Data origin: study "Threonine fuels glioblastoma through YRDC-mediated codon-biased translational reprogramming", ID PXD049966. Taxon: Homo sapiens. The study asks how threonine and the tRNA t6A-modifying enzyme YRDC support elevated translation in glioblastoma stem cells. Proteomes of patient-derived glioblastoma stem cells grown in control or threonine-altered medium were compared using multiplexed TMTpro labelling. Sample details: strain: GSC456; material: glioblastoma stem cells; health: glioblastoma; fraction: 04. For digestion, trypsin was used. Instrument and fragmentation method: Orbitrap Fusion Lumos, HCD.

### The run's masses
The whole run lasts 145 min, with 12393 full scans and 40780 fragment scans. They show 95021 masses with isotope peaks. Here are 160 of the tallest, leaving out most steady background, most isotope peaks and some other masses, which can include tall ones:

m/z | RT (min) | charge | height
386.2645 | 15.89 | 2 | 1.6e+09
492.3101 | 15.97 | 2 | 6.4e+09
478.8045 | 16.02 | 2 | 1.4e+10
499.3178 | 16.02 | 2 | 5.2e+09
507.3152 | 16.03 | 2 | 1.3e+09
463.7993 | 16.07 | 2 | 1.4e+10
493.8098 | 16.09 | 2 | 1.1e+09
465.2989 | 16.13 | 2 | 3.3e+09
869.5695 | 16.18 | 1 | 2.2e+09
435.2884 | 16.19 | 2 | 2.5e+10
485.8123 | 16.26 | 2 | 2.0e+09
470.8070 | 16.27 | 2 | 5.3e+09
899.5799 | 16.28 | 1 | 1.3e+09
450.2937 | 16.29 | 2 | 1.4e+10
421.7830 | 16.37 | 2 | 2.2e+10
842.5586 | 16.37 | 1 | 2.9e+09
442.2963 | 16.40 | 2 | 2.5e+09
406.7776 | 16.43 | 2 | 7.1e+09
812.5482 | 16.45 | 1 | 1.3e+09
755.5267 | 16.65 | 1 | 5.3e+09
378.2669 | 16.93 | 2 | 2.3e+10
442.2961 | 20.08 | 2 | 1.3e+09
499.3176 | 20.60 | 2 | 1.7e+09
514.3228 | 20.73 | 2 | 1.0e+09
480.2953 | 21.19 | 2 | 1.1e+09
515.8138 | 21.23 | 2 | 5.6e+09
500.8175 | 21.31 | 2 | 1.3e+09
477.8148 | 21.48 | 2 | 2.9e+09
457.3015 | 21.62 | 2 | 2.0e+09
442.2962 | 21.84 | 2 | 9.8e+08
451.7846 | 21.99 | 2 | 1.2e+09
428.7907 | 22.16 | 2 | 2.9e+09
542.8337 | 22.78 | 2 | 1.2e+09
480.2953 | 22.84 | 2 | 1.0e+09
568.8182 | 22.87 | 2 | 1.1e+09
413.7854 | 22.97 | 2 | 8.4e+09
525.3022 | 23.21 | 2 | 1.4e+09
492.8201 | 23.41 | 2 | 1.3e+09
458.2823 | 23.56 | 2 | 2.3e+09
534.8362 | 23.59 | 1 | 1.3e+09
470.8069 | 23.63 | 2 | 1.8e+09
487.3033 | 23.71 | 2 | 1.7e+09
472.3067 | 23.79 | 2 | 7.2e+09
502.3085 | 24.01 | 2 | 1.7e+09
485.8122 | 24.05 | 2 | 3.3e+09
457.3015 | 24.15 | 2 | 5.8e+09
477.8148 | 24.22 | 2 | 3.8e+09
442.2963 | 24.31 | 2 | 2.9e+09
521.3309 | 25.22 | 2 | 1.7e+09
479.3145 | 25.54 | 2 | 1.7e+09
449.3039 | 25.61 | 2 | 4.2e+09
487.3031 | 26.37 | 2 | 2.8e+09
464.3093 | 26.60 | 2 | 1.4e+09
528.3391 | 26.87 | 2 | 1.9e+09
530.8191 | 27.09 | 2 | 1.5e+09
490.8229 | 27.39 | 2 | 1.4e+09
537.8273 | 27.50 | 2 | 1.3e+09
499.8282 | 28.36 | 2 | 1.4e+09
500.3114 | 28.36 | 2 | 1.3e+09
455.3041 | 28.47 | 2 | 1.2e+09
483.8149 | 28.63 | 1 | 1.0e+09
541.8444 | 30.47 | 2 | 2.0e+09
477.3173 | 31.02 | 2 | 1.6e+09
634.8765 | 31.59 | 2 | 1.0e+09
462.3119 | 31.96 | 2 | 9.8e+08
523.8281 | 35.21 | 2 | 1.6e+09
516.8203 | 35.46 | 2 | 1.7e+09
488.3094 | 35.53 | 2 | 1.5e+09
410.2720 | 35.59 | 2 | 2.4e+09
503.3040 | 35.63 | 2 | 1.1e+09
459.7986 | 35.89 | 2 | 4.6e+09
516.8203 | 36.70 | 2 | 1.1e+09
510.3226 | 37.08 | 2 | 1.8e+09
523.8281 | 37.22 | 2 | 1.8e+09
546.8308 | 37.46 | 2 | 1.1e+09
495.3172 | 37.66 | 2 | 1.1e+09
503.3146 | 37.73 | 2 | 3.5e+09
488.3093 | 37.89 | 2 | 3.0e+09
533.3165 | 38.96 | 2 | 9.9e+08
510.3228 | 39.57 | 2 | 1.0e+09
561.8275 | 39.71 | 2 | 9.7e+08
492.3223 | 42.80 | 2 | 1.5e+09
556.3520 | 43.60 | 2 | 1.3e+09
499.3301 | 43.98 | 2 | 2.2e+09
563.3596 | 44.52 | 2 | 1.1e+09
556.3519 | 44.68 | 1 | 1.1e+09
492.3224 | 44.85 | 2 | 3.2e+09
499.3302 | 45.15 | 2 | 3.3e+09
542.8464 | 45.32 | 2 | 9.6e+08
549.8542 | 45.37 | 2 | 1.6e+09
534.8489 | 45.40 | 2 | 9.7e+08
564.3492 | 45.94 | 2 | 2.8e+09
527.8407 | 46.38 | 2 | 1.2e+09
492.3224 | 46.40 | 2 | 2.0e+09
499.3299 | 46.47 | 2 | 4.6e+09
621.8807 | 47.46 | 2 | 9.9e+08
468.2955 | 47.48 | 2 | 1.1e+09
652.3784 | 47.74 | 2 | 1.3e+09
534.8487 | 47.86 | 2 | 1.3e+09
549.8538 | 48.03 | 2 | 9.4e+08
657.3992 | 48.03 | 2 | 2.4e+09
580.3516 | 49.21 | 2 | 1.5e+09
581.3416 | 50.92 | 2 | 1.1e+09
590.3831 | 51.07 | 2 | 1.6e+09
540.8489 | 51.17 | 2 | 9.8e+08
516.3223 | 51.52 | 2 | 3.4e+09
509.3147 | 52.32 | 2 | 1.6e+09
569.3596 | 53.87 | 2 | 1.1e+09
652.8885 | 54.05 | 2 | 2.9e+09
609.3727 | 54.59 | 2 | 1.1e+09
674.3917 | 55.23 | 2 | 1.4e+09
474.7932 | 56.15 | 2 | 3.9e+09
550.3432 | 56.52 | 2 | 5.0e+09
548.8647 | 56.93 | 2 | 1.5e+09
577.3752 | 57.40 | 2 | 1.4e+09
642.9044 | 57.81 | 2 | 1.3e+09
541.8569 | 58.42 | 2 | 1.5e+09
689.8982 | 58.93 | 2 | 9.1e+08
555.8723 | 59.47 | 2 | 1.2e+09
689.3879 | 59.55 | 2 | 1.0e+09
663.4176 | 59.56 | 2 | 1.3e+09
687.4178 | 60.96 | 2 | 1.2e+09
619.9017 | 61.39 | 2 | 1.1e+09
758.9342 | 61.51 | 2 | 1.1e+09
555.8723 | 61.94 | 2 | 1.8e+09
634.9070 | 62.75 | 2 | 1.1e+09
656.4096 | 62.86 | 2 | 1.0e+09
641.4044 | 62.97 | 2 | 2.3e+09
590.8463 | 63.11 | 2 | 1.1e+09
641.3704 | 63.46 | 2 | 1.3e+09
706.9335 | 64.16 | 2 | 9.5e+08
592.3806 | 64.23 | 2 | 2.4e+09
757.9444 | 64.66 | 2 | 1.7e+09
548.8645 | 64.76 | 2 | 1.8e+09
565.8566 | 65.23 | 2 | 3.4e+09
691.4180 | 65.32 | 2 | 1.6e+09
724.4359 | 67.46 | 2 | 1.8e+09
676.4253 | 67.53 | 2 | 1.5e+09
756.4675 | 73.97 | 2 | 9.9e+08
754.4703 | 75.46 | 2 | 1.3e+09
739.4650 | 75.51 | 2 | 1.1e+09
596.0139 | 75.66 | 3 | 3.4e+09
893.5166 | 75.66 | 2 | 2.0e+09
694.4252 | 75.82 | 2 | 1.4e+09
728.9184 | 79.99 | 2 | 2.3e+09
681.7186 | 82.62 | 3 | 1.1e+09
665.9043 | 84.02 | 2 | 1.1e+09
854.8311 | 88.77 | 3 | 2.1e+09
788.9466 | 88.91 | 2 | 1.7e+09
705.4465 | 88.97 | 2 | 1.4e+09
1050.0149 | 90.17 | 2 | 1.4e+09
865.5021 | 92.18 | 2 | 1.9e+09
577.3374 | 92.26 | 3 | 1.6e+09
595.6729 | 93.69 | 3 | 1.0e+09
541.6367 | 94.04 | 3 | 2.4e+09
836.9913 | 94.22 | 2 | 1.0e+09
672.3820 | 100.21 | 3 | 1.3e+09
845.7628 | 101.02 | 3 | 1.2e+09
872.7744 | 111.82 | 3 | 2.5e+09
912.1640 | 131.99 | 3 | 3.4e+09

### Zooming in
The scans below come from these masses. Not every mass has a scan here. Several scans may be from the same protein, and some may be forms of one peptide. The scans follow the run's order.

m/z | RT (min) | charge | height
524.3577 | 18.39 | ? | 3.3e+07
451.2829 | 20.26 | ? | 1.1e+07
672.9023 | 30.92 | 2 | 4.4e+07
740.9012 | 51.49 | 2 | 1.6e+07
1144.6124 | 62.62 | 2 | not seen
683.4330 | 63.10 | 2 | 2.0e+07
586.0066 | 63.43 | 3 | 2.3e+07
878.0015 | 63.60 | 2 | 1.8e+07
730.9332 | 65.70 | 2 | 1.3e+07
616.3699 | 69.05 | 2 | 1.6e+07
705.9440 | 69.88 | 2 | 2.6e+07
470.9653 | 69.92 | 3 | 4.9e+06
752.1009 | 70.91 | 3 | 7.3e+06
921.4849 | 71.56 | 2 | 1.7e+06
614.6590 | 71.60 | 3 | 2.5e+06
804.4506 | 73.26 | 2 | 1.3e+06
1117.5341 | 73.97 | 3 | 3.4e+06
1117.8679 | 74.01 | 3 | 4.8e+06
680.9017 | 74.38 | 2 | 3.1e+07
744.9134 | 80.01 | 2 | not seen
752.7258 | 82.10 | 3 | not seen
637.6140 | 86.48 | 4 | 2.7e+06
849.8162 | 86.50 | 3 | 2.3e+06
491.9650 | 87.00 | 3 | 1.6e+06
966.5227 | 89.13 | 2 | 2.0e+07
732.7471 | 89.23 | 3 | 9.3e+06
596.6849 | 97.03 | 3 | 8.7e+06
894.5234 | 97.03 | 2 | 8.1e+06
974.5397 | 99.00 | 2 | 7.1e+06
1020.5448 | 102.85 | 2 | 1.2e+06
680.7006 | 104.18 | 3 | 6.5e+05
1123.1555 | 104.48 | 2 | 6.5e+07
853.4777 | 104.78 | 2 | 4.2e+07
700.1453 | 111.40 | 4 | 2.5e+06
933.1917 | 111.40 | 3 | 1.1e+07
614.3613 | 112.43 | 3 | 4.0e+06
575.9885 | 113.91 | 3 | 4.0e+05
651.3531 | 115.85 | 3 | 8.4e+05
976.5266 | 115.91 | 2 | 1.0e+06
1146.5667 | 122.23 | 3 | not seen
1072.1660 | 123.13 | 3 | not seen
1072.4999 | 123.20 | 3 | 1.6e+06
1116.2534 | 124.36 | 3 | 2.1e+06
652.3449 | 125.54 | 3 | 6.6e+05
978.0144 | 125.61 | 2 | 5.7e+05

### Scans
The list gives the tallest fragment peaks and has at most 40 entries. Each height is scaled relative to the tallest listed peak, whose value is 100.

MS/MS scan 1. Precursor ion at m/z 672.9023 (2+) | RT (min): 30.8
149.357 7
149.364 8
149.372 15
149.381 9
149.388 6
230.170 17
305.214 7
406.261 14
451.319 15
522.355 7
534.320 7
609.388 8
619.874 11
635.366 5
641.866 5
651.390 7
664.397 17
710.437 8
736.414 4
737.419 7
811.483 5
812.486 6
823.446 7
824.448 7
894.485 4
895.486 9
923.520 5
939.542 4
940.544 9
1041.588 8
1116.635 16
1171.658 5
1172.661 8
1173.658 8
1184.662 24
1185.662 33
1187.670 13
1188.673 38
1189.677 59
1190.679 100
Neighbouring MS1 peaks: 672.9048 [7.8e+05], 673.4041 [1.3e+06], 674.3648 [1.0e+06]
First choice: (+304.21)-TQTTSAK(+304.21) - very high
From: Exosome complex component RRP45 (EXOSC9, Q06265)
Fragment ions: cleaved tag = 305.21, b1+ = 406.26, y1+ = 451.32, y2+ = 522.36, b2+ = 534.32, y3+ = 609.39, b3+ = 635.37, y4+ = 710.44, b4+ = 736.41, y5+ = 811.48, b5+ = 823.45, b5+ 13C = 824.45, b6+ = 894.49, y6+ = 939.54

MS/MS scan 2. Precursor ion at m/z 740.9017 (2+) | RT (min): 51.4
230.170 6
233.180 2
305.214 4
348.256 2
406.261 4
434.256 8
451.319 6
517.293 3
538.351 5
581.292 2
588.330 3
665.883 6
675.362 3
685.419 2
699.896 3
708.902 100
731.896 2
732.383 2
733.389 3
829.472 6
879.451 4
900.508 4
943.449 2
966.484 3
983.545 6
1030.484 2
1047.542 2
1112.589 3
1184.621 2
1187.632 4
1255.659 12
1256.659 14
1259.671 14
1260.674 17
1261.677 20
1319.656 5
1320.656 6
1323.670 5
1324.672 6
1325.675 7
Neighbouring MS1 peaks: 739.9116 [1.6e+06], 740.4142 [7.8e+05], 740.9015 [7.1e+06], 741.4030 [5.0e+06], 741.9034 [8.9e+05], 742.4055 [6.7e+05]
First choice: (+304.21)-EM(+15.99)ASGFSK(+304.21) - very high
From: Membrane-bound acylglycerophosphatidylinositol O-acyltransferase MBOAT7 (MBOAT7, Q96N66)
Fragment ions: cleaved tag = 305.21, a1+ = 406.26, b1+ = 434.26, y1+ = 451.32, b2-CH4SO+ = 517.29, y2+ = 538.35, b2+ = 581.29, b3-CH4SO+ = 588.33, b4-CH4SO+ = 675.36, y3+ = 685.42, precursor-CH4SO++ = 708.90, precursor-H2O++ = 731.90, precursor-NH3++ = 732.38, y5+ = 829.47, b6-CH4SO+ = 879.45, y6+ = 900.51, b6+ = 943.45, b7-CH4SO+ = 966.48, y7-CH4SO+ = 983.55, b7+ = 1030.48, y7+ = 1047.54

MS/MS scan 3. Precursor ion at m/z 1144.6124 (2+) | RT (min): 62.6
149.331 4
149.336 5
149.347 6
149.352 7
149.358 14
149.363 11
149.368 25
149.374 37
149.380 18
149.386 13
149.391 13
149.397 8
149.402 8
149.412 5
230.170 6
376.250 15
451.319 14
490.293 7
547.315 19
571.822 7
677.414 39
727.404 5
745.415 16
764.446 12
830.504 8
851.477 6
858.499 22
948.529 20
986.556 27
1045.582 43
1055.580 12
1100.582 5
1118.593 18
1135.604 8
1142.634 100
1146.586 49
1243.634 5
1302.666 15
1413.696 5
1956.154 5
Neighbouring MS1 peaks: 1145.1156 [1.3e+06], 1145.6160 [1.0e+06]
First choice: (+304.21)-AGGGPTLQC(+57.02)PPPSSPEK(+304.21) - very high
From: Membrane-bound acylglycerophosphatidylinositol O-acyltransferase MBOAT7 (MBOAT7, Q96N66)
Fragment ions: b1+ = 376.25, y1+ = 451.32, b3+ = 490.29, b4+ = 547.32, y8++ = 571.82, y3+ = 677.41, b6-H2O+ = 727.40, b6+ = 745.42, y4+ = 764.45, a7+ = 830.50, y5+ = 851.48, b7+ = 858.50, y6+ = 948.53, b8+ = 986.56, y7+ = 1045.58, a9+ = 1118.59, precursor-H2O++ = 1135.60, y8+ = 1142.63, b9+ = 1146.59, b10+ = 1243.63, y9+ = 1302.67, y10-NH3+ = 1413.70

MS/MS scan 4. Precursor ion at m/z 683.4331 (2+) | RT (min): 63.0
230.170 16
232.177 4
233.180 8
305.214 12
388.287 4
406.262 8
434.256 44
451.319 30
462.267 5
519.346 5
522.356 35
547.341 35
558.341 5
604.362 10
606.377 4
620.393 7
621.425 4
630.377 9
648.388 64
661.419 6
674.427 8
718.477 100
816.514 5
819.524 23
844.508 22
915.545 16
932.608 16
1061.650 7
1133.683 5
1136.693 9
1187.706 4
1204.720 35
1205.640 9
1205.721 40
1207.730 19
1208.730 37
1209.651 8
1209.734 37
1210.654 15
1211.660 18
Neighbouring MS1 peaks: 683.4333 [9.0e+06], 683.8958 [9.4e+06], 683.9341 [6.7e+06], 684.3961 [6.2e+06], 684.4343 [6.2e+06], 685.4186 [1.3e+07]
First choice: (+304.21)-ELTPVAK(+304.21) - very high
From: Interferon-induced protein with tetratricopeptide repeats 2 (IFIT2, P09913)
Fragment ions: cleaved tag = 305.21, a1+ = 406.26, b1+ = 434.26, y1+ = 451.32, a2+ = 519.35, y2+ = 522.36, b2+ = 547.34, a3+ = 620.39, y3+ = 621.43, b3-H2O+ = 630.38, b3+ = 648.39, precursor-H2O++ = 674.43, y4+ = 718.48, a5+ = 816.51, y5+ = 819.52, b5+ = 844.51, b6+ = 915.55, y6+ = 932.61

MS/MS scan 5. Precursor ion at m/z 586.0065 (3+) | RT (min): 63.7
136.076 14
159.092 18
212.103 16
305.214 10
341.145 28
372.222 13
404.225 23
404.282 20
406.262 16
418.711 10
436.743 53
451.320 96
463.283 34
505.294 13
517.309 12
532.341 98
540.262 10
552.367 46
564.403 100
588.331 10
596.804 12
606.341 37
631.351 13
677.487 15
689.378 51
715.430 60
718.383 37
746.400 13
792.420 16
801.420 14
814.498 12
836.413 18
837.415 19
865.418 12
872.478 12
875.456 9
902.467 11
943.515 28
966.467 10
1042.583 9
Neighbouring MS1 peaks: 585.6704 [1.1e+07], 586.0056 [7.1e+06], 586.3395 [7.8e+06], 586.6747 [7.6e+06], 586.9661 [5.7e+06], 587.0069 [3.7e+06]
First choice: (+304.21)-TGPEM(+15.99)QNILK(+304.21) at M+1 - very high
From: Multiple inositol polyphosphate phosphatase 1 (MINPP1, Q9UNW1)
Fragment ions: cleaved tag = 305.21, b1+ = 406.26, y1+ = 451.32, b2+ = 463.28, a3+ = 532.34, y2+ = 564.40, y3+ = 677.49, b4+ = 689.38, b5+ = 836.41, b5+ 13C = 837.42

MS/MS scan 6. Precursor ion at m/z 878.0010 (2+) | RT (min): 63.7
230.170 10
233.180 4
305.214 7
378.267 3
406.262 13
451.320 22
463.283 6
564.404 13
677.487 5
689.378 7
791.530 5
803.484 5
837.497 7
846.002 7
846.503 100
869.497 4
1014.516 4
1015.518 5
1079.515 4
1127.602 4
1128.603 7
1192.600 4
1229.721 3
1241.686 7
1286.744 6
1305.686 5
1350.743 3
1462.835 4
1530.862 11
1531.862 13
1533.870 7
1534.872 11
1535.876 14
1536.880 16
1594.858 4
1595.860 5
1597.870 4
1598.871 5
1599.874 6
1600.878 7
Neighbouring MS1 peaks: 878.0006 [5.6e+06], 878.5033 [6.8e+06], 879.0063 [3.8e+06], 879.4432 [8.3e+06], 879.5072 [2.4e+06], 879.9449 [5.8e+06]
First choice: (+304.21)-TGPEM(+15.99)QNILK(+304.21) - very high
From: Multiple inositol polyphosphate phosphatase 1 (MINPP1, Q9UNW1)
Fragment ions: cleaved tag = 305.21, a1+ = 378.27, b1+ = 406.26, y1+ = 451.32, b2+ = 463.28, y2+ = 564.40, y3+ = 677.49, b4+ = 689.38, y4+ = 791.53, precursor-CH4SO++ = 846.00, b7-CH4SO+ = 1014.52, b8-CH4SO+ = 1127.60

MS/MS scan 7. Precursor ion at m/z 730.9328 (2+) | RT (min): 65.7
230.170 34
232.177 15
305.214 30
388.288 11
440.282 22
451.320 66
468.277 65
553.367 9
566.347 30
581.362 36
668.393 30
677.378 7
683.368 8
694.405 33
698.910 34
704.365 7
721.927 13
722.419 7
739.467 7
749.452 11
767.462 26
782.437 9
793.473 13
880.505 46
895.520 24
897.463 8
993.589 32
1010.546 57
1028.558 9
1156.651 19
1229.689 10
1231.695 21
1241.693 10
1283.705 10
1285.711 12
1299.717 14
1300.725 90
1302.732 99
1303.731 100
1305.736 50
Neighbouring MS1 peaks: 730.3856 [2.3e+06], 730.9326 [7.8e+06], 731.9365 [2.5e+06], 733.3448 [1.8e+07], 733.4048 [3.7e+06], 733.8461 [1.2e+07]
First choice: (+304.21)-TNYVIDK(+304.21) - high
From: Protein O-mannosyl-transferase TMEM260 (TMEM260, Q9NX78)
Fragment ions: cleaved tag = 305.21, y1+ = 451.32, y2+ = 566.35, b3+ = 683.37, precursor-H2O++ = 721.93, precursor-NH3++ = 722.42, b4+ = 782.44, b5+ = 895.52, b6+ = 1010.55

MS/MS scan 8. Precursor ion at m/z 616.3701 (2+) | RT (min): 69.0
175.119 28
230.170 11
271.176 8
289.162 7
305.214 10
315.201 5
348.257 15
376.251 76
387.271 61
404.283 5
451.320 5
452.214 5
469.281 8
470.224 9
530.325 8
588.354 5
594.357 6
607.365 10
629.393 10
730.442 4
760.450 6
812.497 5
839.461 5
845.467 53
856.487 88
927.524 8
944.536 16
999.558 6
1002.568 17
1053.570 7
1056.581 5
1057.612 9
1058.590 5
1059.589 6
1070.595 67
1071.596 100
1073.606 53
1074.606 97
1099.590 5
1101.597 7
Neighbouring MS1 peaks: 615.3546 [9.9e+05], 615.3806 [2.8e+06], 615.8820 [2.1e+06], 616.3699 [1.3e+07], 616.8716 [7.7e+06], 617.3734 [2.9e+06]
First choice: (+304.21)-APGVTDVLR - very high
From: Interferon-induced protein with tetratricopeptide repeats 2 (IFIT2, P09913)
Fragment ions: y1+ = 175.12, y2-NH3+ = 271.18, cleaved tag = 305.21, a1+ = 348.26, b1+ = 376.25, y3+ = 387.27, int PGVTD = 470.22, b3+ = 530.33, precursor-H2O++ = 607.37, b4+ = 629.39, b5+ = 730.44, y8-NH3+ = 839.46, b6+ = 845.47, y8+ = 856.49, b7+ = 944.54, b8+ = 1057.61

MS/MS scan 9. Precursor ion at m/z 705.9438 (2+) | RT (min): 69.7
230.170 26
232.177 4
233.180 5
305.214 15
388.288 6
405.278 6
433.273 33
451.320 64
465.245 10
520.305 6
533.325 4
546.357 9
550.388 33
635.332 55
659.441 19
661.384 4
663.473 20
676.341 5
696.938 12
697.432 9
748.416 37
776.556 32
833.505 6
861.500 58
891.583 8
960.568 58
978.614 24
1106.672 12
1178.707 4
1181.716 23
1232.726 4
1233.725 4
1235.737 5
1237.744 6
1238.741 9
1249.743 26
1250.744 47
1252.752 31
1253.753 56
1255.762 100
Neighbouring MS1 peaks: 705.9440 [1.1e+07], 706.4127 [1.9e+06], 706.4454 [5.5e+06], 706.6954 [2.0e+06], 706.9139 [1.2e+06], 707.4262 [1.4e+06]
First choice: (+304.21)-QSDLLVK(+304.21) - very high
From: Exosome complex component RRP45 (EXOSC9, Q06265)
Fragment ions: cleaved tag = 305.21, a1+ = 405.28, b1+ = 433.27, y1+ = 451.32, b2+ = 520.31, y2+ = 550.39, b3+ = 635.33, y3+ = 663.47, precursor-H2O++ = 696.94, precursor-NH3++ = 697.43, b4+ = 748.42, y4+ = 776.56, a5+ = 833.51, b5+ = 861.50, y5+ = 891.58, b6+ = 960.57, y6+ = 978.61

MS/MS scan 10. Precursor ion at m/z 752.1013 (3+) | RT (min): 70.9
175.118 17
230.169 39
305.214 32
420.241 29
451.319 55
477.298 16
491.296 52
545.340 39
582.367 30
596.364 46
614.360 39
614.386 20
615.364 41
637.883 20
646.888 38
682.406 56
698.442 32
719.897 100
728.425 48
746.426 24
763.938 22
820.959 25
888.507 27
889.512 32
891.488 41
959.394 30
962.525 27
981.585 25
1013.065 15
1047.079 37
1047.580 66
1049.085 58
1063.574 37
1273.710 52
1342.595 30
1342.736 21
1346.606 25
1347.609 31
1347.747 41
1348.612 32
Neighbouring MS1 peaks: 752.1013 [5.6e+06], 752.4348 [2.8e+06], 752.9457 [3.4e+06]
First choice: (+304.21)-DK(+304.21)EPLTAYNYK(+304.21) - very high
From: Multiple inositol polyphosphate phosphatase 1 (MINPP1, Q9UNW1)
Fragment ions: cleaved tag = 305.21, b1+ = 420.24, y1+ = 451.32, b3++ = 491.30, b5++ = 596.36, y2+ = 614.39, b6-H2O++ = 637.88, b6++ = 646.89, b7++ = 682.41, y3+ = 728.43, precursor-NH3+++ = 746.43, b8++ = 763.94, b9++ = 820.96, y4+ = 891.49, y5+ = 962.53, b3+ = 981.59, y6+ = 1063.57, y8+ = 1273.71

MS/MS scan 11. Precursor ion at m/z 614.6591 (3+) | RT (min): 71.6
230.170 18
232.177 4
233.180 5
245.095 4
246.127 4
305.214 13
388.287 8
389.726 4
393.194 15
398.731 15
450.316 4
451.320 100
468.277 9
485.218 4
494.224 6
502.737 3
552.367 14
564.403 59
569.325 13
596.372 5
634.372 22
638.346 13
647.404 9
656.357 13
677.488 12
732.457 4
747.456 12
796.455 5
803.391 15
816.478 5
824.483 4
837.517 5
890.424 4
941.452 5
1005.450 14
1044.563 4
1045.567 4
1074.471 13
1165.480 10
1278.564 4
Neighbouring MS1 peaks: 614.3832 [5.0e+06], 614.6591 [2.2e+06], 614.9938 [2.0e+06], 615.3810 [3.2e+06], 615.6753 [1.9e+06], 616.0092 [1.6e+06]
First choice: (+304.21)-YTSM(+15.99)SDC(+57.02)LIK(+304.21) - very high
From: Mitochondrial glutamate carrier 1 (SLC25A22, Q9H936)
Fragment ions: cleaved tag = 305.21, y1+ = 451.32, b1+ = 468.28, y2+ = 564.40, b2+ = 569.33, b3-H2O+ = 638.35, b3+ = 656.36, y3+ = 677.49, b4+ = 803.39, y4+ = 837.52, b5+ = 890.42, b6-CH4SO+ = 941.45, b6+ = 1005.45, b7+ = 1165.48, b8+ = 1278.56

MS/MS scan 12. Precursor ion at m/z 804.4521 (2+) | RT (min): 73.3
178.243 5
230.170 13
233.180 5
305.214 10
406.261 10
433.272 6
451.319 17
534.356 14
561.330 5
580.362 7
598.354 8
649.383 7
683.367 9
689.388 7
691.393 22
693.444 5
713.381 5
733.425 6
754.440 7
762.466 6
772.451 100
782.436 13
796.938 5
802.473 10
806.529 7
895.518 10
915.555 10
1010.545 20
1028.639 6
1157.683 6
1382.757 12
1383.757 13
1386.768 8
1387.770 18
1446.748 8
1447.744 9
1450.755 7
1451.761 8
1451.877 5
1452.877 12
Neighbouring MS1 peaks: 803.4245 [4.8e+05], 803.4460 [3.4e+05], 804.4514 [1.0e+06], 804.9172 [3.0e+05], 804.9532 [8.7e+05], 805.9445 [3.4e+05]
First choice: (+304.21)-TYNVLDM(+15.99)K(+304.21) - very high
From: Complement C4-A (C4A, P0C0L4) (or a close relative)
Fragment ions: cleaved tag = 305.21, b1+ = 406.26, y1+ = 451.32, y2-CH4SO+ = 534.36, y2+ = 598.35, y3-CH4SO+ = 649.38, b3+ = 683.37, y3+ = 713.38, a4+ = 754.44, y4-CH4SO+ = 762.47, precursor-CH4SO++ = 772.45, b4+ = 782.44, b5+ = 895.52, b6+ = 1010.55

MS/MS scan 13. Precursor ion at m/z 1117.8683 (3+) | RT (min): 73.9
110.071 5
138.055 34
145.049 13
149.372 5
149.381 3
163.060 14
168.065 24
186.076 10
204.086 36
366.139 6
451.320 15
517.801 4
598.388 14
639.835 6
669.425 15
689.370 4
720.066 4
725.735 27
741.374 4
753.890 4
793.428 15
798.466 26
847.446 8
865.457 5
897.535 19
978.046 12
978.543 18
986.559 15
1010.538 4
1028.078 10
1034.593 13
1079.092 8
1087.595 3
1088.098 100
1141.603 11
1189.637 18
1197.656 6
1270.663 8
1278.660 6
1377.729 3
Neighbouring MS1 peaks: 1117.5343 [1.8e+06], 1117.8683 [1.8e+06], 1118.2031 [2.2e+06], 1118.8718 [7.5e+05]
First choice: (+304.21)-N(+1378.48)ATALYHVEAFK(+304.21) at M+1 - high
From: Multiple inositol polyphosphate phosphatase 1 (MINPP1, Q9UNW1)
Fragment ions: H immonium = 110.07, oxonium HexNAc fragment = 138.06, oxonium HexNAc-2H2O = 168.07, oxonium HexNAc-H2O = 186.08, oxonium HexNAc = 204.09, oxonium HexHexNAc = 366.14, y1+ = 451.32, y6++ = 517.80, y2+ = 598.39, y3+ = 669.43, Y1+++ = 725.74, Y2+++ = 793.43, y4+ = 798.47, Y3+++ = 847.45, y5+ = 897.54, Y0++ = 986.56, y6+ = 1034.59, Y1++ = 1088.10, Y2++ = 1189.64, y7+ = 1197.66, Y3++ = 1270.66

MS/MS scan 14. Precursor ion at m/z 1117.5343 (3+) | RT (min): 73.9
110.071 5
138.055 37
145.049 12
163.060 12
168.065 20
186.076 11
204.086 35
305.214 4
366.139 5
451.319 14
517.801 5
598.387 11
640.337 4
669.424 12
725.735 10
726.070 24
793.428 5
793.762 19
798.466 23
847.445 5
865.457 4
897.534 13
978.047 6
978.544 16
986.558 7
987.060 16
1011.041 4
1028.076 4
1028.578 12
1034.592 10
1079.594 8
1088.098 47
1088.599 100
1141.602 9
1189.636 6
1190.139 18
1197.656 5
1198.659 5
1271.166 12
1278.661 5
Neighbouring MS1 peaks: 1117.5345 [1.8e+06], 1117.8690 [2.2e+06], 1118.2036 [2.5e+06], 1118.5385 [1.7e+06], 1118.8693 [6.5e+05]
First choice: (+304.21)-N(+1378.48)ATALYHVEAFK(+304.21) - high
From: Multiple inositol polyphosphate phosphatase 1 (MINPP1, Q9UNW1)
Fragment ions: H immonium = 110.07, oxonium HexNAc fragment = 138.06, oxonium HexNAc-2H2O = 168.07, oxonium HexNAc-H2O = 186.08, oxonium HexNAc = 204.09, cleaved tag = 305.21, oxonium HexHexNAc = 366.14, y1+ = 451.32, y6++ = 517.80, y2+ = 598.39, y3+ = 669.42, Y1+++ = 725.74, Y1+++ 13C = 726.07, Y2+++ = 793.43, y4+ = 798.47, Y3+++ = 847.45, y5+ = 897.53, Y0++ = 986.56, Y0++ 13C = 987.06, y6+ = 1034.59, Y1++ = 1088.10, Y1++ 13C = 1088.60, Y2++ = 1189.64, Y2++ 13C = 1190.14, y7+ = 1197.66, y7+ 13C = 1198.66

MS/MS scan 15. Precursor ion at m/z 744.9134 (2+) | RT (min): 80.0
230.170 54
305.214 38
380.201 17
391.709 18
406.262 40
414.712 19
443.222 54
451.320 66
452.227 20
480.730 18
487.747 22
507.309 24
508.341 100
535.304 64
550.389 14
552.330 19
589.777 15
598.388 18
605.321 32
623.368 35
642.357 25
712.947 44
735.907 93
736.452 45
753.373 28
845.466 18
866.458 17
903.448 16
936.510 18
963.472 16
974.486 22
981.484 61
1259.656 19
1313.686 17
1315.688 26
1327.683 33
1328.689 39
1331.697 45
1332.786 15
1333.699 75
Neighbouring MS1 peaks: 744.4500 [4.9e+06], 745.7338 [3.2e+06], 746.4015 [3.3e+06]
First choice: none found

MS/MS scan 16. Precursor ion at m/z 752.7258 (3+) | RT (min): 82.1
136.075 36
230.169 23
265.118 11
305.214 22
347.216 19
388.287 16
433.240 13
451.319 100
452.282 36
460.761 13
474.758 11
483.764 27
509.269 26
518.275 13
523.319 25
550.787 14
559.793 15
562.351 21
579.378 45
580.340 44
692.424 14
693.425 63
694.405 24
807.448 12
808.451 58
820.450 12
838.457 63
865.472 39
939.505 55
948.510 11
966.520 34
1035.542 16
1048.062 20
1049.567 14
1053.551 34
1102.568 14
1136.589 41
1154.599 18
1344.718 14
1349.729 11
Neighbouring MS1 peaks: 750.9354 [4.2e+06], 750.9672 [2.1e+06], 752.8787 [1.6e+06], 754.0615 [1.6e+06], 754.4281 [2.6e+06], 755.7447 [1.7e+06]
First choice: (+304.21)-FAGIDGTSTYTSGDQK(+304.21) - very high
From: Transforming growth factor beta-2 proprotein (TGFB2, P61812)
Fragment ions: Y immonium = 136.08, int TY = 265.12, cleaved tag = 305.21, y1+ = 451.32, b1+ = 452.28, b2+ = 523.32, y2-NH3+ = 562.35, y2+ = 579.38, b3+ = 580.34, b4+ = 693.43, y3+ = 694.41, b5+ = 808.45, y5-H2O+ = 820.45, y5+ = 838.46, b6+ = 865.47, y6+ = 939.51, b7-H2O+ = 948.51, b7+ = 966.52, b8-H2O+ = 1035.54, b8+ = 1053.55, y7+ = 1102.57, b9-H2O+ = 1136.59, b9+ = 1154.60

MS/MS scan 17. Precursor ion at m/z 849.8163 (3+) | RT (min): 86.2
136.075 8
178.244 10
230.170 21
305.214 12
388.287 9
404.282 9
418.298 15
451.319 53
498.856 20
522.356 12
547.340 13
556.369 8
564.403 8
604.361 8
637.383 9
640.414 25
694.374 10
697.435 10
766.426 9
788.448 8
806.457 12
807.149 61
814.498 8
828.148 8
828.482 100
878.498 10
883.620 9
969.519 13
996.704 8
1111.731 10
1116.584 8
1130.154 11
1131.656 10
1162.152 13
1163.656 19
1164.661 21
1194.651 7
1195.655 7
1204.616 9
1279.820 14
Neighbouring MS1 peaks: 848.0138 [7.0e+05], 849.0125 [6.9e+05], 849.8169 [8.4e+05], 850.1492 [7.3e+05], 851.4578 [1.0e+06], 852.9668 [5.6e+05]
First choice: (+304.21)-LEM(+15.99)IAM(+15.99)ENPADLK(+304.21)K(+304.21) - very high
From: Ubiquitin-protein ligase E3A (UBE3A, Q05086)
Fragment ions: cleaved tag = 305.21, b1+ = 418.30, y1+ = 451.32, y3++ = 498.86, b2+ = 547.34, y4++ = 556.37, y6++ = 640.41, b3+ = 694.37, y7++ = 697.44, b5-CH4SO+ = 814.50, precursor-CH4SO+++ = 828.48, b5+ = 878.50, y2+ = 883.62, y3+ = 996.70, y4+ = 1111.73, b8-CH4SO+ = 1204.62, y6+ = 1279.82

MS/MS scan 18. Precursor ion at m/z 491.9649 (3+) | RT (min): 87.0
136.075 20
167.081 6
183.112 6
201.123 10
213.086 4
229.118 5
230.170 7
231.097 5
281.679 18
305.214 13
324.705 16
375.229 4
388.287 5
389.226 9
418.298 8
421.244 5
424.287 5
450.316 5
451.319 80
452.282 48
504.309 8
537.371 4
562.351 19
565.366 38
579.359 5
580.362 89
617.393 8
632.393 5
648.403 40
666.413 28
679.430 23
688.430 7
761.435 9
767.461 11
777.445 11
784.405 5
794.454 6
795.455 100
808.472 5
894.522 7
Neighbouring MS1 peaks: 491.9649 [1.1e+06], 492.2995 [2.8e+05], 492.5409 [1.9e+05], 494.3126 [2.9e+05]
First choice: (+304.21)-FLTEVEK(+304.21) - low; alternatively (+304.21)-FITEVEK(+304.21) - low
From: Multiple inositol polyphosphate phosphatase 1 (MINPP1, Q9UNW1) (or a close relative)
Fragment ions (top candidate): int EV-CO = 201.12, int TE-H2O = 213.09, int EV = 229.12, int TE = 231.10, y2-H2O++ = 281.68, cleaved tag = 305.21, a1+ = 424.29, y1+ = 451.32, b1+ = 452.28, a2+ = 537.37, y2-H2O+ = 562.35, b2+ = 565.37, y2+ = 580.36, b3-H2O+ = 648.40, b3+ = 666.41, y3+ = 679.43, a4+ = 767.46, b4-H2O+ = 777.45, b4+ = 795.46, y4+ = 808.47, b5+ = 894.52

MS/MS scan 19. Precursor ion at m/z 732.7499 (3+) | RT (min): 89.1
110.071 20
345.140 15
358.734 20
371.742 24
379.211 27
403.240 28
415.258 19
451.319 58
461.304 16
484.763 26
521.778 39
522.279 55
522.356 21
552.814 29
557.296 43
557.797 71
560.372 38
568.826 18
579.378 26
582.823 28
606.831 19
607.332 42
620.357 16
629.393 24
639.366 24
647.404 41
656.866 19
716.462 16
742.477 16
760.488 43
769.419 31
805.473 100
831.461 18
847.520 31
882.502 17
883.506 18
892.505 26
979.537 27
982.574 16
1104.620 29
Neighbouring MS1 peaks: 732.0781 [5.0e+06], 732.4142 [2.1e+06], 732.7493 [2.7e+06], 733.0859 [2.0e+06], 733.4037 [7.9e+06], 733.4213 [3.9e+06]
First choice: (+304.21)-GVVSLSQELSSPEQK(+304.21) - very high
From: AP-4 complex subunit mu-1 (AP4M1, O00189)
Fragment ions: int SQE = 345.14, y4++ = 403.24, y1+ = 451.32, b2+ = 461.30, b3+ = 560.37, y2+ = 579.38, b4-H2O+ = 629.39, b4+ = 647.40, b5-H2O+ = 742.48, b5+ = 760.49, y4+ = 805.47, b6+ = 847.52, y5+ = 892.51, y6+ = 979.54, b8+ = 1104.62

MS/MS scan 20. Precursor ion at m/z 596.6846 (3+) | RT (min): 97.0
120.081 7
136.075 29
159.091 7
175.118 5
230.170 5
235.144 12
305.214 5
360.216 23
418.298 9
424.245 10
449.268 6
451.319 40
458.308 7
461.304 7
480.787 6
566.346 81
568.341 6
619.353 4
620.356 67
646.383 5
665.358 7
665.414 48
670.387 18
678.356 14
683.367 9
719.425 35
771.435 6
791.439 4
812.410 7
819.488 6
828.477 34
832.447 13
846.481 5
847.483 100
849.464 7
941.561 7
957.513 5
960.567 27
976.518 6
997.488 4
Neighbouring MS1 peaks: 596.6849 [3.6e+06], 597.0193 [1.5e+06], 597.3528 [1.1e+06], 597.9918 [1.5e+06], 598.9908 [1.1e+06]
First choice: (+304.21)-LSDVQIYVDK(+304.21) - very high
From: Interferon-induced protein with tetratricopeptide repeats 2 (IFIT2, P09913)
Fragment ions: Y immonium = 136.08, cleaved tag = 305.21, b1+ = 418.30, y1+ = 451.32, y2+ = 566.35, b3+ = 620.36, y3+ = 665.41, b4+ = 719.43, a5+ = 819.49, y4+ = 828.48, b5+ = 847.48, y5+ = 941.56, b6+ = 960.57

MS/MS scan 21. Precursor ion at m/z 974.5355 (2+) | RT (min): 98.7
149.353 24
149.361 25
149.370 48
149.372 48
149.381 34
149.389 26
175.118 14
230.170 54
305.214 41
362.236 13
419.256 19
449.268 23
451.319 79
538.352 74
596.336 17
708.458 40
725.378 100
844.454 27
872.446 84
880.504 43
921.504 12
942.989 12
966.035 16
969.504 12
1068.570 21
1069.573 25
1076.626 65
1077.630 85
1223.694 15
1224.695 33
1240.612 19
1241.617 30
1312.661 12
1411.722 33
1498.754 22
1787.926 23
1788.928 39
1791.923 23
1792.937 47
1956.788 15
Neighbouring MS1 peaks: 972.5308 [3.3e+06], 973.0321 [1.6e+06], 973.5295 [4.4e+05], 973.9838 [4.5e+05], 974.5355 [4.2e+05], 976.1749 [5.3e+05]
First choice: (+304.21)-GSFEFPVGDAVSK(+304.21) - very high
From: Complement C4-A (C4A, P0C0L4) (or a close relative)
Fragment ions: cleaved tag = 305.21, b1+ = 362.24, b2+ = 449.27, y1+ = 451.32, y2+ = 538.35, b3+ = 596.34, y4+ = 708.46, b4+ = 725.38, a5+ = 844.45, b5+ = 872.45, y6+ = 880.50, b6+ = 969.50, b7+ = 1068.57, b7+ 13C = 1069.57, y8+ = 1076.63, y8+ 13C = 1077.63, y9+ = 1223.69, b9+ = 1240.61

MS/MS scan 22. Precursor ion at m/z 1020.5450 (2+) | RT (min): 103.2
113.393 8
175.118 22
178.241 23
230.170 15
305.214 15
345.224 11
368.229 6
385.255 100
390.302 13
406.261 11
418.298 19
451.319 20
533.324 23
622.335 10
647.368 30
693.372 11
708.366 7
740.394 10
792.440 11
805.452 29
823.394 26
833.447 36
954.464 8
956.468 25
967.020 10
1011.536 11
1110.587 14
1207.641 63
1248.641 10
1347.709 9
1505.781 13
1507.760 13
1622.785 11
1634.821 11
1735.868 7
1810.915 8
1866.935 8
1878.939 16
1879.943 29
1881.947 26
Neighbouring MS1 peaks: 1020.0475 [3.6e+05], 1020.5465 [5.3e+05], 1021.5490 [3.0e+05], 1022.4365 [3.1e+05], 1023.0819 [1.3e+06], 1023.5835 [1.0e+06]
First choice: (+304.21)-LDNWPPSQNAIDPLR - very high
From: Interferon-induced protein with tetratricopeptide repeats 2 (IFIT2, P09913)
Fragment ions: y1+ = 175.12, cleaved tag = 305.21, y3-NH3+ = 368.23, y3+ = 385.26, a1+ = 390.30, b1+ = 418.30, b2+ = 533.32, b3+ = 647.37, a4+ = 805.45, b4+ = 833.45, precursor-H2O++ = 1011.54, y10+ = 1110.59, y11+ = 1207.64, y13+ = 1507.76, y14+ = 1622.79, b13-NH3+ = 1735.87

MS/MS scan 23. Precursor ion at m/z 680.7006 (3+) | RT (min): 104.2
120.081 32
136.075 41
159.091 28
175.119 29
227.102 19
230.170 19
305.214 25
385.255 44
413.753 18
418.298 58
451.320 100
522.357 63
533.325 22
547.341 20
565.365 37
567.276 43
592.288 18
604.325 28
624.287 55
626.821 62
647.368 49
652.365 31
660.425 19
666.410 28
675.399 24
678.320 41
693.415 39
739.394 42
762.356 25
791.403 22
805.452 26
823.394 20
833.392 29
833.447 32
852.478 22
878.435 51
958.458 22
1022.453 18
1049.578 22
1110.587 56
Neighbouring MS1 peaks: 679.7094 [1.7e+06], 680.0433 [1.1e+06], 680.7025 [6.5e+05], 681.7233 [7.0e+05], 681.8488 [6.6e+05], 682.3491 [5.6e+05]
The same neutral mass as scan 22, at another charge. Recurring here: scan 22's b1+, b2+, b3+, b4+, y1+, y3+ and y10+.
First choice: (+304.21)-LDNWPPSQNAIDPLR - very high
From: Interferon-induced protein with tetratricopeptide repeats 2 (IFIT2, P09913)
Fragment ions: W immonium = 159.09, y1+ = 175.12, cleaved tag = 305.21, y3+ = 385.26, b1+ = 418.30, b2+ = 533.33, y11++ = 604.33, b3+ = 647.37, a4+ = 805.45, b4+ = 833.45, y10+ = 1110.59

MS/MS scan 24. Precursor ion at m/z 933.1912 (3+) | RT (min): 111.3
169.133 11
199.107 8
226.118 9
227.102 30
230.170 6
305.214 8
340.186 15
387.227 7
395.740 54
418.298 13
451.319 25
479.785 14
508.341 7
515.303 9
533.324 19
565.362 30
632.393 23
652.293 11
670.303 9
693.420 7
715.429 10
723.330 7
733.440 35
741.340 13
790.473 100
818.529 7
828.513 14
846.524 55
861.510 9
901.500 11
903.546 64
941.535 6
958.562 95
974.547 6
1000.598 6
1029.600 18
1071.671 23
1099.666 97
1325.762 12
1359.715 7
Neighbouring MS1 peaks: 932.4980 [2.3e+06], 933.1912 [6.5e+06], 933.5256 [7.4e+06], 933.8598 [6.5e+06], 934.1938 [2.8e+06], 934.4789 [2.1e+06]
First choice: (+304.21)-LDVTLGPVPEIGGSEAPAPQNK(+304.21) - very high
From: Probable rRNA-processing protein EBP2 (EBNA1BP2, Q99848)
Fragment ions: int PE-CO = 199.11, int PQ = 226.12, int PE = 227.10, cleaved tag = 305.21, int PEI = 340.19, y4-NH3++ = 387.23, y4++ = 395.74, b1+ = 418.30, y1+ = 451.32, y6++ = 479.79, y7++ = 515.30, b2+ = 533.32, y2+ = 565.36, b3+ = 632.39, y3+ = 693.42, b4-H2O+ = 715.43, b4+ = 733.44, y4+ = 790.47, a5+ = 818.53, b5-H2O+ = 828.51, b5+ = 846.52, y5+ = 861.51, b6+ = 903.55, y6-NH3+ = 941.54, y6+ = 958.56, b7+ = 1000.60, y7+ = 1029.60, a8+ = 1071.67, b8+ = 1099.67, b10+ = 1325.76, y11+ = 1359.72

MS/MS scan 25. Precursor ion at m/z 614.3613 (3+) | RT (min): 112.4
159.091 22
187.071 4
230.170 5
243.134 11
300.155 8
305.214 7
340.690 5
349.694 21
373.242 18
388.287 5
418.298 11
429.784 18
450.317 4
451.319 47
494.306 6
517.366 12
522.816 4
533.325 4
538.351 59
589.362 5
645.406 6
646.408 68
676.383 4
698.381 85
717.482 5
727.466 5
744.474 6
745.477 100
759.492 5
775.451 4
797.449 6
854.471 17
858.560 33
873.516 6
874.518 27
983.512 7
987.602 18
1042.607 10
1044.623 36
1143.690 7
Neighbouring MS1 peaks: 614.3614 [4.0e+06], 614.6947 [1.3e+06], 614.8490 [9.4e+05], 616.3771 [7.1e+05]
First choice: (+304.21)-LVEVLEGVC(+57.02)SK(+304.21) - very high
From: Protein disulfide isomerase CRELD1 (CRELD1, Q96HD1)
Fragment ions: int EG = 187.07, int LE = 243.13, int LEG = 300.16, cleaved tag = 305.21, y3-H2O++ = 340.69, y3++ = 349.69, b1+ = 418.30, y1+ = 451.32, b2+ = 517.37, y2+ = 538.35, b3+ = 646.41, y3+ = 698.38, a4+ = 717.48, b4-H2O+ = 727.47, b4+ = 745.48, y4+ = 797.45, y5+ = 854.47, b5+ = 858.56, y6+ = 983.51, b6+ = 987.60, b7+ = 1044.62, b8+ = 1143.69

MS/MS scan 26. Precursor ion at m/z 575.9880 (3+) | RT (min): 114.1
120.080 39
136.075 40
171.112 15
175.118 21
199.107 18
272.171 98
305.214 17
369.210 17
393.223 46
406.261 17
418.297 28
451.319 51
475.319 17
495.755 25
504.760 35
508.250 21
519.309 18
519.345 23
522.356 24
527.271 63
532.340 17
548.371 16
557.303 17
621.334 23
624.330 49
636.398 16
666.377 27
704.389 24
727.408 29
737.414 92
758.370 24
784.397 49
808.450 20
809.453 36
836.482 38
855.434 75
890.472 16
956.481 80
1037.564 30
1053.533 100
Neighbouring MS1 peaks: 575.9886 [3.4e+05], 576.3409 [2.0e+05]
First choice: (+304.21)-DVFAVYGIAVDPR - very high
From: DNA-directed RNA polymerase I subunit RPA1 (POLR1A, O95602)
Fragment ions: F immonium = 120.08, Y immonium = 136.08, y1+ = 175.12, y2+ = 272.17, cleaved tag = 305.21, b2+ = 519.31, y5+ = 557.30, b3+ = 666.38, y7+ = 727.41, b4+ = 737.41, b5+ = 836.48, y8+ = 890.47

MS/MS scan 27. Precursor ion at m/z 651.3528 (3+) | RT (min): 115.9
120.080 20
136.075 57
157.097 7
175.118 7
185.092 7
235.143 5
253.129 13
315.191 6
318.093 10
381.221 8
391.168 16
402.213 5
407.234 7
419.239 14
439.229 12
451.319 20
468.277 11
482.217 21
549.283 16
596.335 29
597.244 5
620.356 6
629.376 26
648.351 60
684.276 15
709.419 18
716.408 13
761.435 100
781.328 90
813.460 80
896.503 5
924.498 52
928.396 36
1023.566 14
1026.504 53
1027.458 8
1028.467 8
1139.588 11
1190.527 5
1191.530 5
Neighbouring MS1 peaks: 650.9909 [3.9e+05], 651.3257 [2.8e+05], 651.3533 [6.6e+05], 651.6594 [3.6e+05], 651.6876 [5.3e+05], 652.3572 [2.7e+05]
First choice: (+304.21)-YQLSDDLPSPLPFR - very high
From: AP-4 complex subunit mu-1 (AP4M1, O00189)
Fragment ions: F immonium = 120.08, Y immonium = 136.08, int PS-CO = 157.10, y1+ = 175.12, int PS = 185.09, y5++ = 315.19, int SDD = 318.09, y3-NH3+ = 402.21, y7++ = 407.23, y3+ = 419.24, b1+ = 468.28, b2+ = 596.34, y5+ = 629.38, b3+ = 709.42, y6+ = 716.41, y7+ = 813.46, y9-H2O+ = 1023.57, b6+ = 1026.50, b7+ = 1139.59

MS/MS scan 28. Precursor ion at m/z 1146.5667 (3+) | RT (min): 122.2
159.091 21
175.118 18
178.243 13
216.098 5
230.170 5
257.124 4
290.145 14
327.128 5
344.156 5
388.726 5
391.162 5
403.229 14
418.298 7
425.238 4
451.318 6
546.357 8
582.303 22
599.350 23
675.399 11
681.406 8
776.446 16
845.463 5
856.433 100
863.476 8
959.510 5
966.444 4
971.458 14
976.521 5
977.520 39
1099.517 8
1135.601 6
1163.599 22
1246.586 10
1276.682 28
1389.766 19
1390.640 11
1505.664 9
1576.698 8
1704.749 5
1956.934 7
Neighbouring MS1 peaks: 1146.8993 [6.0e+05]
First choice: (+304.21)-LQETSNWLLSQQQADGSFQDPC(+57.02)PVLDR at M+1 - very high
From: Complement C4-A (C4A, P0C0L4)
Fragment ions: W immonium = 159.09, y1+ = 175.12, int SQ = 216.10, int QQ = 257.12, y2+ = 290.15, int SQQ = 344.16, int FQD = 391.16, y3+ = 403.23, b1+ = 418.30, int PVLD = 425.24, b2+ = 546.36, y5+ = 599.35, b3+ = 675.40, b4+ = 776.45, b5-H2O+ = 845.46, y7+ = 856.43, b5+ = 863.48, b6-H2O+ = 959.51, y8+ = 971.46, b6+ = 977.52, y9+ = 1099.52, a7+ = 1135.60, b7+ = 1163.60, y10+ = 1246.59, b8+ = 1276.68, b9+ = 1389.77, y12+ = 1390.64, y13+ = 1505.66, y14+ = 1576.70, y15+ = 1704.75

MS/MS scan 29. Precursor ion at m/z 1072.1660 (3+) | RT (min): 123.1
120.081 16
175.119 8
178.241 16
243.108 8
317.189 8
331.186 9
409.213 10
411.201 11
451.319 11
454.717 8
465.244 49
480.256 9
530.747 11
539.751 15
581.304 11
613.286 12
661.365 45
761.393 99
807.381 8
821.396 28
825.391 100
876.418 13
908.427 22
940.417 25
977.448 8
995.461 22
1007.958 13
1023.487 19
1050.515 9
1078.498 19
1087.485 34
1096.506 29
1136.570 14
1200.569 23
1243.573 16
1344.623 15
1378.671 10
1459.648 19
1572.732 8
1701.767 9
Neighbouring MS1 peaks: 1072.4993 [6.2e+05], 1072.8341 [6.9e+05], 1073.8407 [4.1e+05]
First choice: (+304.21)-C(+57.02)PVC(+57.02)SSTFTDLEANQLFDPM(+15.99)TGTFR - very high
From: General transcription factor IIE subunit 1 (GTF2E1, P29083)
Fragment ions: F immonium = 120.08, y1+ = 175.12, int NQ = 243.11, b1+ = 465.24, y4+ = 480.26, y5+ = 581.30, b3+ = 661.37, y7-CH4SO+ = 761.39, y7-H2O+ = 807.38, b4+ = 821.40, y7+ = 825.39, y8-CH4SO+ = 876.42, b5+ = 908.43, y8+ = 940.42, b6-H2O+ = 977.45, b6+ = 995.46, y9-CH4SO+ = 1023.49, b7-H2O+ = 1078.50, y9+ = 1087.49, b7+ = 1096.51, y10-CH4SO+ = 1136.57, y10+ = 1200.57, b8+ = 1243.57, b9+ = 1344.62, y12-CH4SO+ = 1378.67, b10+ = 1459.65, b11+ = 1572.73, b12+ = 1701.77

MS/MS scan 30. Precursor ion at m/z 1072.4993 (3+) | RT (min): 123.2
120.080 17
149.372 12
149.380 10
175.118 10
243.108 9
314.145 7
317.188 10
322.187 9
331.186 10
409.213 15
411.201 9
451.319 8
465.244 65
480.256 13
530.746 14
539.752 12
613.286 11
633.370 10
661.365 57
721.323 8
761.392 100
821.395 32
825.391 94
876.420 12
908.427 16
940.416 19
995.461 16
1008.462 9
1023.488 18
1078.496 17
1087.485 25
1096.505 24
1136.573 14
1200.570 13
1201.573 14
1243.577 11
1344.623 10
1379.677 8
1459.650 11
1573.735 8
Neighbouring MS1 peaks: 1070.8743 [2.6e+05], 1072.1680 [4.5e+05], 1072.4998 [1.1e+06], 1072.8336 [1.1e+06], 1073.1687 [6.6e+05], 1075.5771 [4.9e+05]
First choice: (+304.21)-C(+57.02)PVC(+57.02)SSTFTDLEANQLFDPM(+15.99)TGTFR at M+1 - high
From: General transcription factor IIE subunit 1 (GTF2E1, P29083)
Fragment ions: F immonium = 120.08, y1+ = 175.12, int NQ = 243.11, int ANQ = 314.15, y2+ = 322.19, b1+ = 465.24, y4+ = 480.26, a3+ = 633.37, b3+ = 661.37, y7-CH4SO+ = 761.39, b4+ = 821.40, y7+ = 825.39, y8-CH4SO+ = 876.42, b5+ = 908.43, y8+ = 940.42, b6+ = 995.46, y9-CH4SO+ = 1023.49, b7-H2O+ = 1078.50, y9+ = 1087.49, b7+ = 1096.51, y10-CH4SO+ = 1136.57, y10+ = 1200.57, y10+ 13C = 1201.57, b8+ = 1243.58, b9+ = 1344.62, b10+ = 1459.65

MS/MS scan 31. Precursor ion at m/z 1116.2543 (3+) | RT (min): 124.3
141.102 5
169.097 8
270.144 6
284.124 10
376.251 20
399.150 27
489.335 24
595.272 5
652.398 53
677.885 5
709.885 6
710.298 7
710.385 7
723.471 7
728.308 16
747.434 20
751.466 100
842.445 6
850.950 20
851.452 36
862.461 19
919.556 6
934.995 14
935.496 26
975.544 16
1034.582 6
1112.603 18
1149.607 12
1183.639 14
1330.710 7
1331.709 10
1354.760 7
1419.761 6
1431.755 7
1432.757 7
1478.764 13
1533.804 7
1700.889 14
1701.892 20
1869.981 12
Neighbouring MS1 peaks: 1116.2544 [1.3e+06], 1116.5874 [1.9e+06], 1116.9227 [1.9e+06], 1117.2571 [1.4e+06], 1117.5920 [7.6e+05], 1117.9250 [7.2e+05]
First choice: (+304.21)-ENEFYM(+15.99)QLLQQALPPEQQM(+15.99)LQK(+304.21) - low; alternatively (+304.21)-FAGNPWYYGK(+304.21)VTRHQAEMALNER - very low
From: Macoilin (MACO1, Q8N5G2), if the peptide is right
Fragment ions (top candidate): y9-CH4SO++ = 677.89, y9++ = 709.89, y9++ 13C = 710.39, y15-NH3++ = 1034.58, y9-CH4SO+ = 1354.76

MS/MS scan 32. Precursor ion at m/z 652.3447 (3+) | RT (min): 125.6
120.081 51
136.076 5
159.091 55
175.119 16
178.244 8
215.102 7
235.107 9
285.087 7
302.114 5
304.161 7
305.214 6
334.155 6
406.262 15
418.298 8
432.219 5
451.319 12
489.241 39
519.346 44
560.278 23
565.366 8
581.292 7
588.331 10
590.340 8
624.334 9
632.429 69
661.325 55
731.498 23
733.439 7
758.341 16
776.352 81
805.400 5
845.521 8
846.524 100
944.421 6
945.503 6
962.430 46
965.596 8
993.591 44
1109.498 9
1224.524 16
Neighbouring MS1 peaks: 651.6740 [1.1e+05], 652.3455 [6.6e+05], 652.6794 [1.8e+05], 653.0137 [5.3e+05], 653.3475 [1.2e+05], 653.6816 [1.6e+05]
First choice: (+304.21)-TILVDFWDTAGQER - very high
From: Rab-like protein 2A (RABL2A, Q9UBK7) (or a close relative)
Fragment ions: F immonium = 120.08, W immonium = 159.09, y1+ = 175.12, int VD = 215.10, int WD = 302.11, y2+ = 304.16, cleaved tag = 305.21, int FW = 334.16, b1+ = 406.26, y3+ = 432.22, y4+ = 489.24, b2+ = 519.35, y5+ = 560.28, b3+ = 632.43, y6+ = 661.33, b4+ = 731.50, y7-H2O+ = 758.34, y7+ = 776.35, b5+ = 846.52, y8-H2O+ = 944.42, y8+ = 962.43, a6+ = 965.60, b6+ = 993.59, y9+ = 1109.50, y10+ = 1224.52

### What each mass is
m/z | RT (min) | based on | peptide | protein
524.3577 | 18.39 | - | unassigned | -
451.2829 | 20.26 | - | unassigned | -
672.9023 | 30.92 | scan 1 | (+304.21)-TQTTSAK(+304.21) | EXOSC9
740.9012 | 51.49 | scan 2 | (+304.21)-EM(+15.99)ASGFSK(+304.21) | MBOAT7
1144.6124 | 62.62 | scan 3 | (+304.21)-AGGGPTLQC(+57.02)PPPSSPEK(+304.21) | MBOAT7
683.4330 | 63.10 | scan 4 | (+304.21)-ELTPVAK(+304.21) | IFIT2
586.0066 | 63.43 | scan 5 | (+304.21)-TGPEM(+15.99)QNILK(+304.21) at M+1 | MINPP1
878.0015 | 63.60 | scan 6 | (+304.21)-TGPEM(+15.99)QNILK(+304.21) | MINPP1
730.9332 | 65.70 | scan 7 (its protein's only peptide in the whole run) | (+304.21)-TNYVIDK(+304.21) | TMEM260 (rests on one peptide)
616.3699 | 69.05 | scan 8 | (+304.21)-APGVTDVLR | IFIT2
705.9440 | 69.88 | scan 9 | (+304.21)-QSDLLVK(+304.21) | EXOSC9
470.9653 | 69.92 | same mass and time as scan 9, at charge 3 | (+304.21)-QSDLLVK(+304.21) | EXOSC9
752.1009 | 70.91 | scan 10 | (+304.21)-DK(+304.21)EPLTAYNYK(+304.21) | MINPP1
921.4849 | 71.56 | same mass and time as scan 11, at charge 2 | (+304.21)-YTSM(+15.99)SDC(+57.02)LIK(+304.21) | SLC25A22
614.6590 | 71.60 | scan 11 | (+304.21)-YTSM(+15.99)SDC(+57.02)LIK(+304.21) | SLC25A22
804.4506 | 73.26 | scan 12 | (+304.21)-TYNVLDM(+15.99)K(+304.21) | C4A (or a close relative)
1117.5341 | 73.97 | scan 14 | (+304.21)-N(+1378.48)ATALYHVEAFK(+304.21) | MINPP1
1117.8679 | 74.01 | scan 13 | (+304.21)-N(+1378.48)ATALYHVEAFK(+304.21) at M+1 | MINPP1
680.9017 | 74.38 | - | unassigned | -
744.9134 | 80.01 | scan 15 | unassigned | -
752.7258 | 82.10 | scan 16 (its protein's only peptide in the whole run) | (+304.21)-FAGIDGTSTYTSGDQK(+304.21) | TGFB2 (rests on one peptide)
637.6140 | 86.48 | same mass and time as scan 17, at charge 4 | (+304.21)-LEM(+15.99)IAM(+15.99)ENPADLK(+304.21)K(+304.21) | UBE3A
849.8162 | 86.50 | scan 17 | (+304.21)-LEM(+15.99)IAM(+15.99)ENPADLK(+304.21)K(+304.21) | UBE3A
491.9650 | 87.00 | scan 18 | (+304.21)-FLTEVEK(+304.21) (I or L uncertain) | MINPP1 (or a close relative)
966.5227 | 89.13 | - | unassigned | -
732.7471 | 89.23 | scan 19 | (+304.21)-GVVSLSQELSSPEQK(+304.21) | AP4M1
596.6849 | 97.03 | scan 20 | (+304.21)-LSDVQIYVDK(+304.21) | IFIT2
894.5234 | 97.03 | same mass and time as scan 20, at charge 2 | (+304.21)-LSDVQIYVDK(+304.21) | IFIT2
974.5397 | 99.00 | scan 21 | (+304.21)-GSFEFPVGDAVSK(+304.21) | C4A (or a close relative)
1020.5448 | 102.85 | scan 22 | (+304.21)-LDNWPPSQNAIDPLR | IFIT2
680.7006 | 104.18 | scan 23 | (+304.21)-LDNWPPSQNAIDPLR | IFIT2
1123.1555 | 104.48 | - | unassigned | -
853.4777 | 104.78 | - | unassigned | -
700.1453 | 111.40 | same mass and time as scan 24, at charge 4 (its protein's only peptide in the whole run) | (+304.21)-LDVTLGPVPEIGGSEAPAPQNK(+304.21) | EBNA1BP2 (rests on one peptide)
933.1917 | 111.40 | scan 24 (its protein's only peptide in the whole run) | (+304.21)-LDVTLGPVPEIGGSEAPAPQNK(+304.21) | EBNA1BP2 (rests on one peptide)
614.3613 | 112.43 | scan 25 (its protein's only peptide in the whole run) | (+304.21)-LVEVLEGVC(+57.02)SK(+304.21) | CRELD1 (rests on one peptide)
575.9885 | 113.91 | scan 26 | (+304.21)-DVFAVYGIAVDPR | POLR1A
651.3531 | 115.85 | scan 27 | (+304.21)-YQLSDDLPSPLPFR | AP4M1
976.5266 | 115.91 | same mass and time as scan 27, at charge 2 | (+304.21)-YQLSDDLPSPLPFR | AP4M1
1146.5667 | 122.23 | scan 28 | (+304.21)-LQETSNWLLSQQQADGSFQDPC(+57.02)PVLDR at M+1 | C4A
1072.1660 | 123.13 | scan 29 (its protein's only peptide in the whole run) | (+304.21)-C(+57.02)PVC(+57.02)SSTFTDLEANQLFDPM(+15.99)TGTFR | GTF2E1 (rests on one peptide)
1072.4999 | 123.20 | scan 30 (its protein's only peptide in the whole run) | (+304.21)-C(+57.02)PVC(+57.02)SSTFTDLEANQLFDPM(+15.99)TGTFR at M+1 | GTF2E1 (rests on one peptide)
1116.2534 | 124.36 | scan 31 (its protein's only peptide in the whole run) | (+304.21)-ENEFYM(+15.99)QLLQQALPPEQQM(+15.99)LQK(+304.21) (uncertain) | MACO1, if the peptide is right (rests on one peptide)
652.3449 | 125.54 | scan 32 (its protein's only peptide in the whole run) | (+304.21)-TILVDFWDTAGQER | RABL2A (or a close relative) (rests on one peptide)
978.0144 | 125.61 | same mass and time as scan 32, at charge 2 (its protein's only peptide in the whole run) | (+304.21)-TILVDFWDTAGQER | RABL2A (or a close relative) (rests on one peptide)

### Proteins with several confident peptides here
- Scans 1 and 9: 2 peptides of Exosome complex component RRP45 (EXOSC9, Q06265). These scans cover residues 95-101 and 413-419 of its 439 residues.
- Scans 2 and 3: 2 peptides of Membrane-bound acylglycerophosphatidylinositol O-acyltransferase MBOAT7 (MBOAT7, Q96N66). These scans cover residues 129-136 and 272-288 of its 472 residues.
- Scans 4, 8, 20, 22 and 23: 4 peptides of Interferon-induced protein with tetratricopeptide repeats 2 (IFIT2, P09913). These scans cover residues 110-119, 185-199, 243-251 and 364-370 of its 472 residues.
- Scans 5, 6, 10, 13, 14 and 18: 4 peptides of Multiple inositol polyphosphate phosphatase 1 (MINPP1, Q9UNW1). These scans cover residues 235-263 and 386-396 of its 487 residues. 1 of the peptides could also come from a close relative.
- Scans 12, 21 and 28: 3 peptides of Complement C4-A (C4A, P0C0L4). These scans cover residues 917-929, 1100-1126 and 1383-1390 of its 1744 residues. 2 of the peptides could also come from a close relative.
- Scans 19 and 27: 2 peptides of AP-4 complex subunit mu-1 (AP4M1, O00189). These scans cover residues 284-297 and 339-353 of its 453 residues.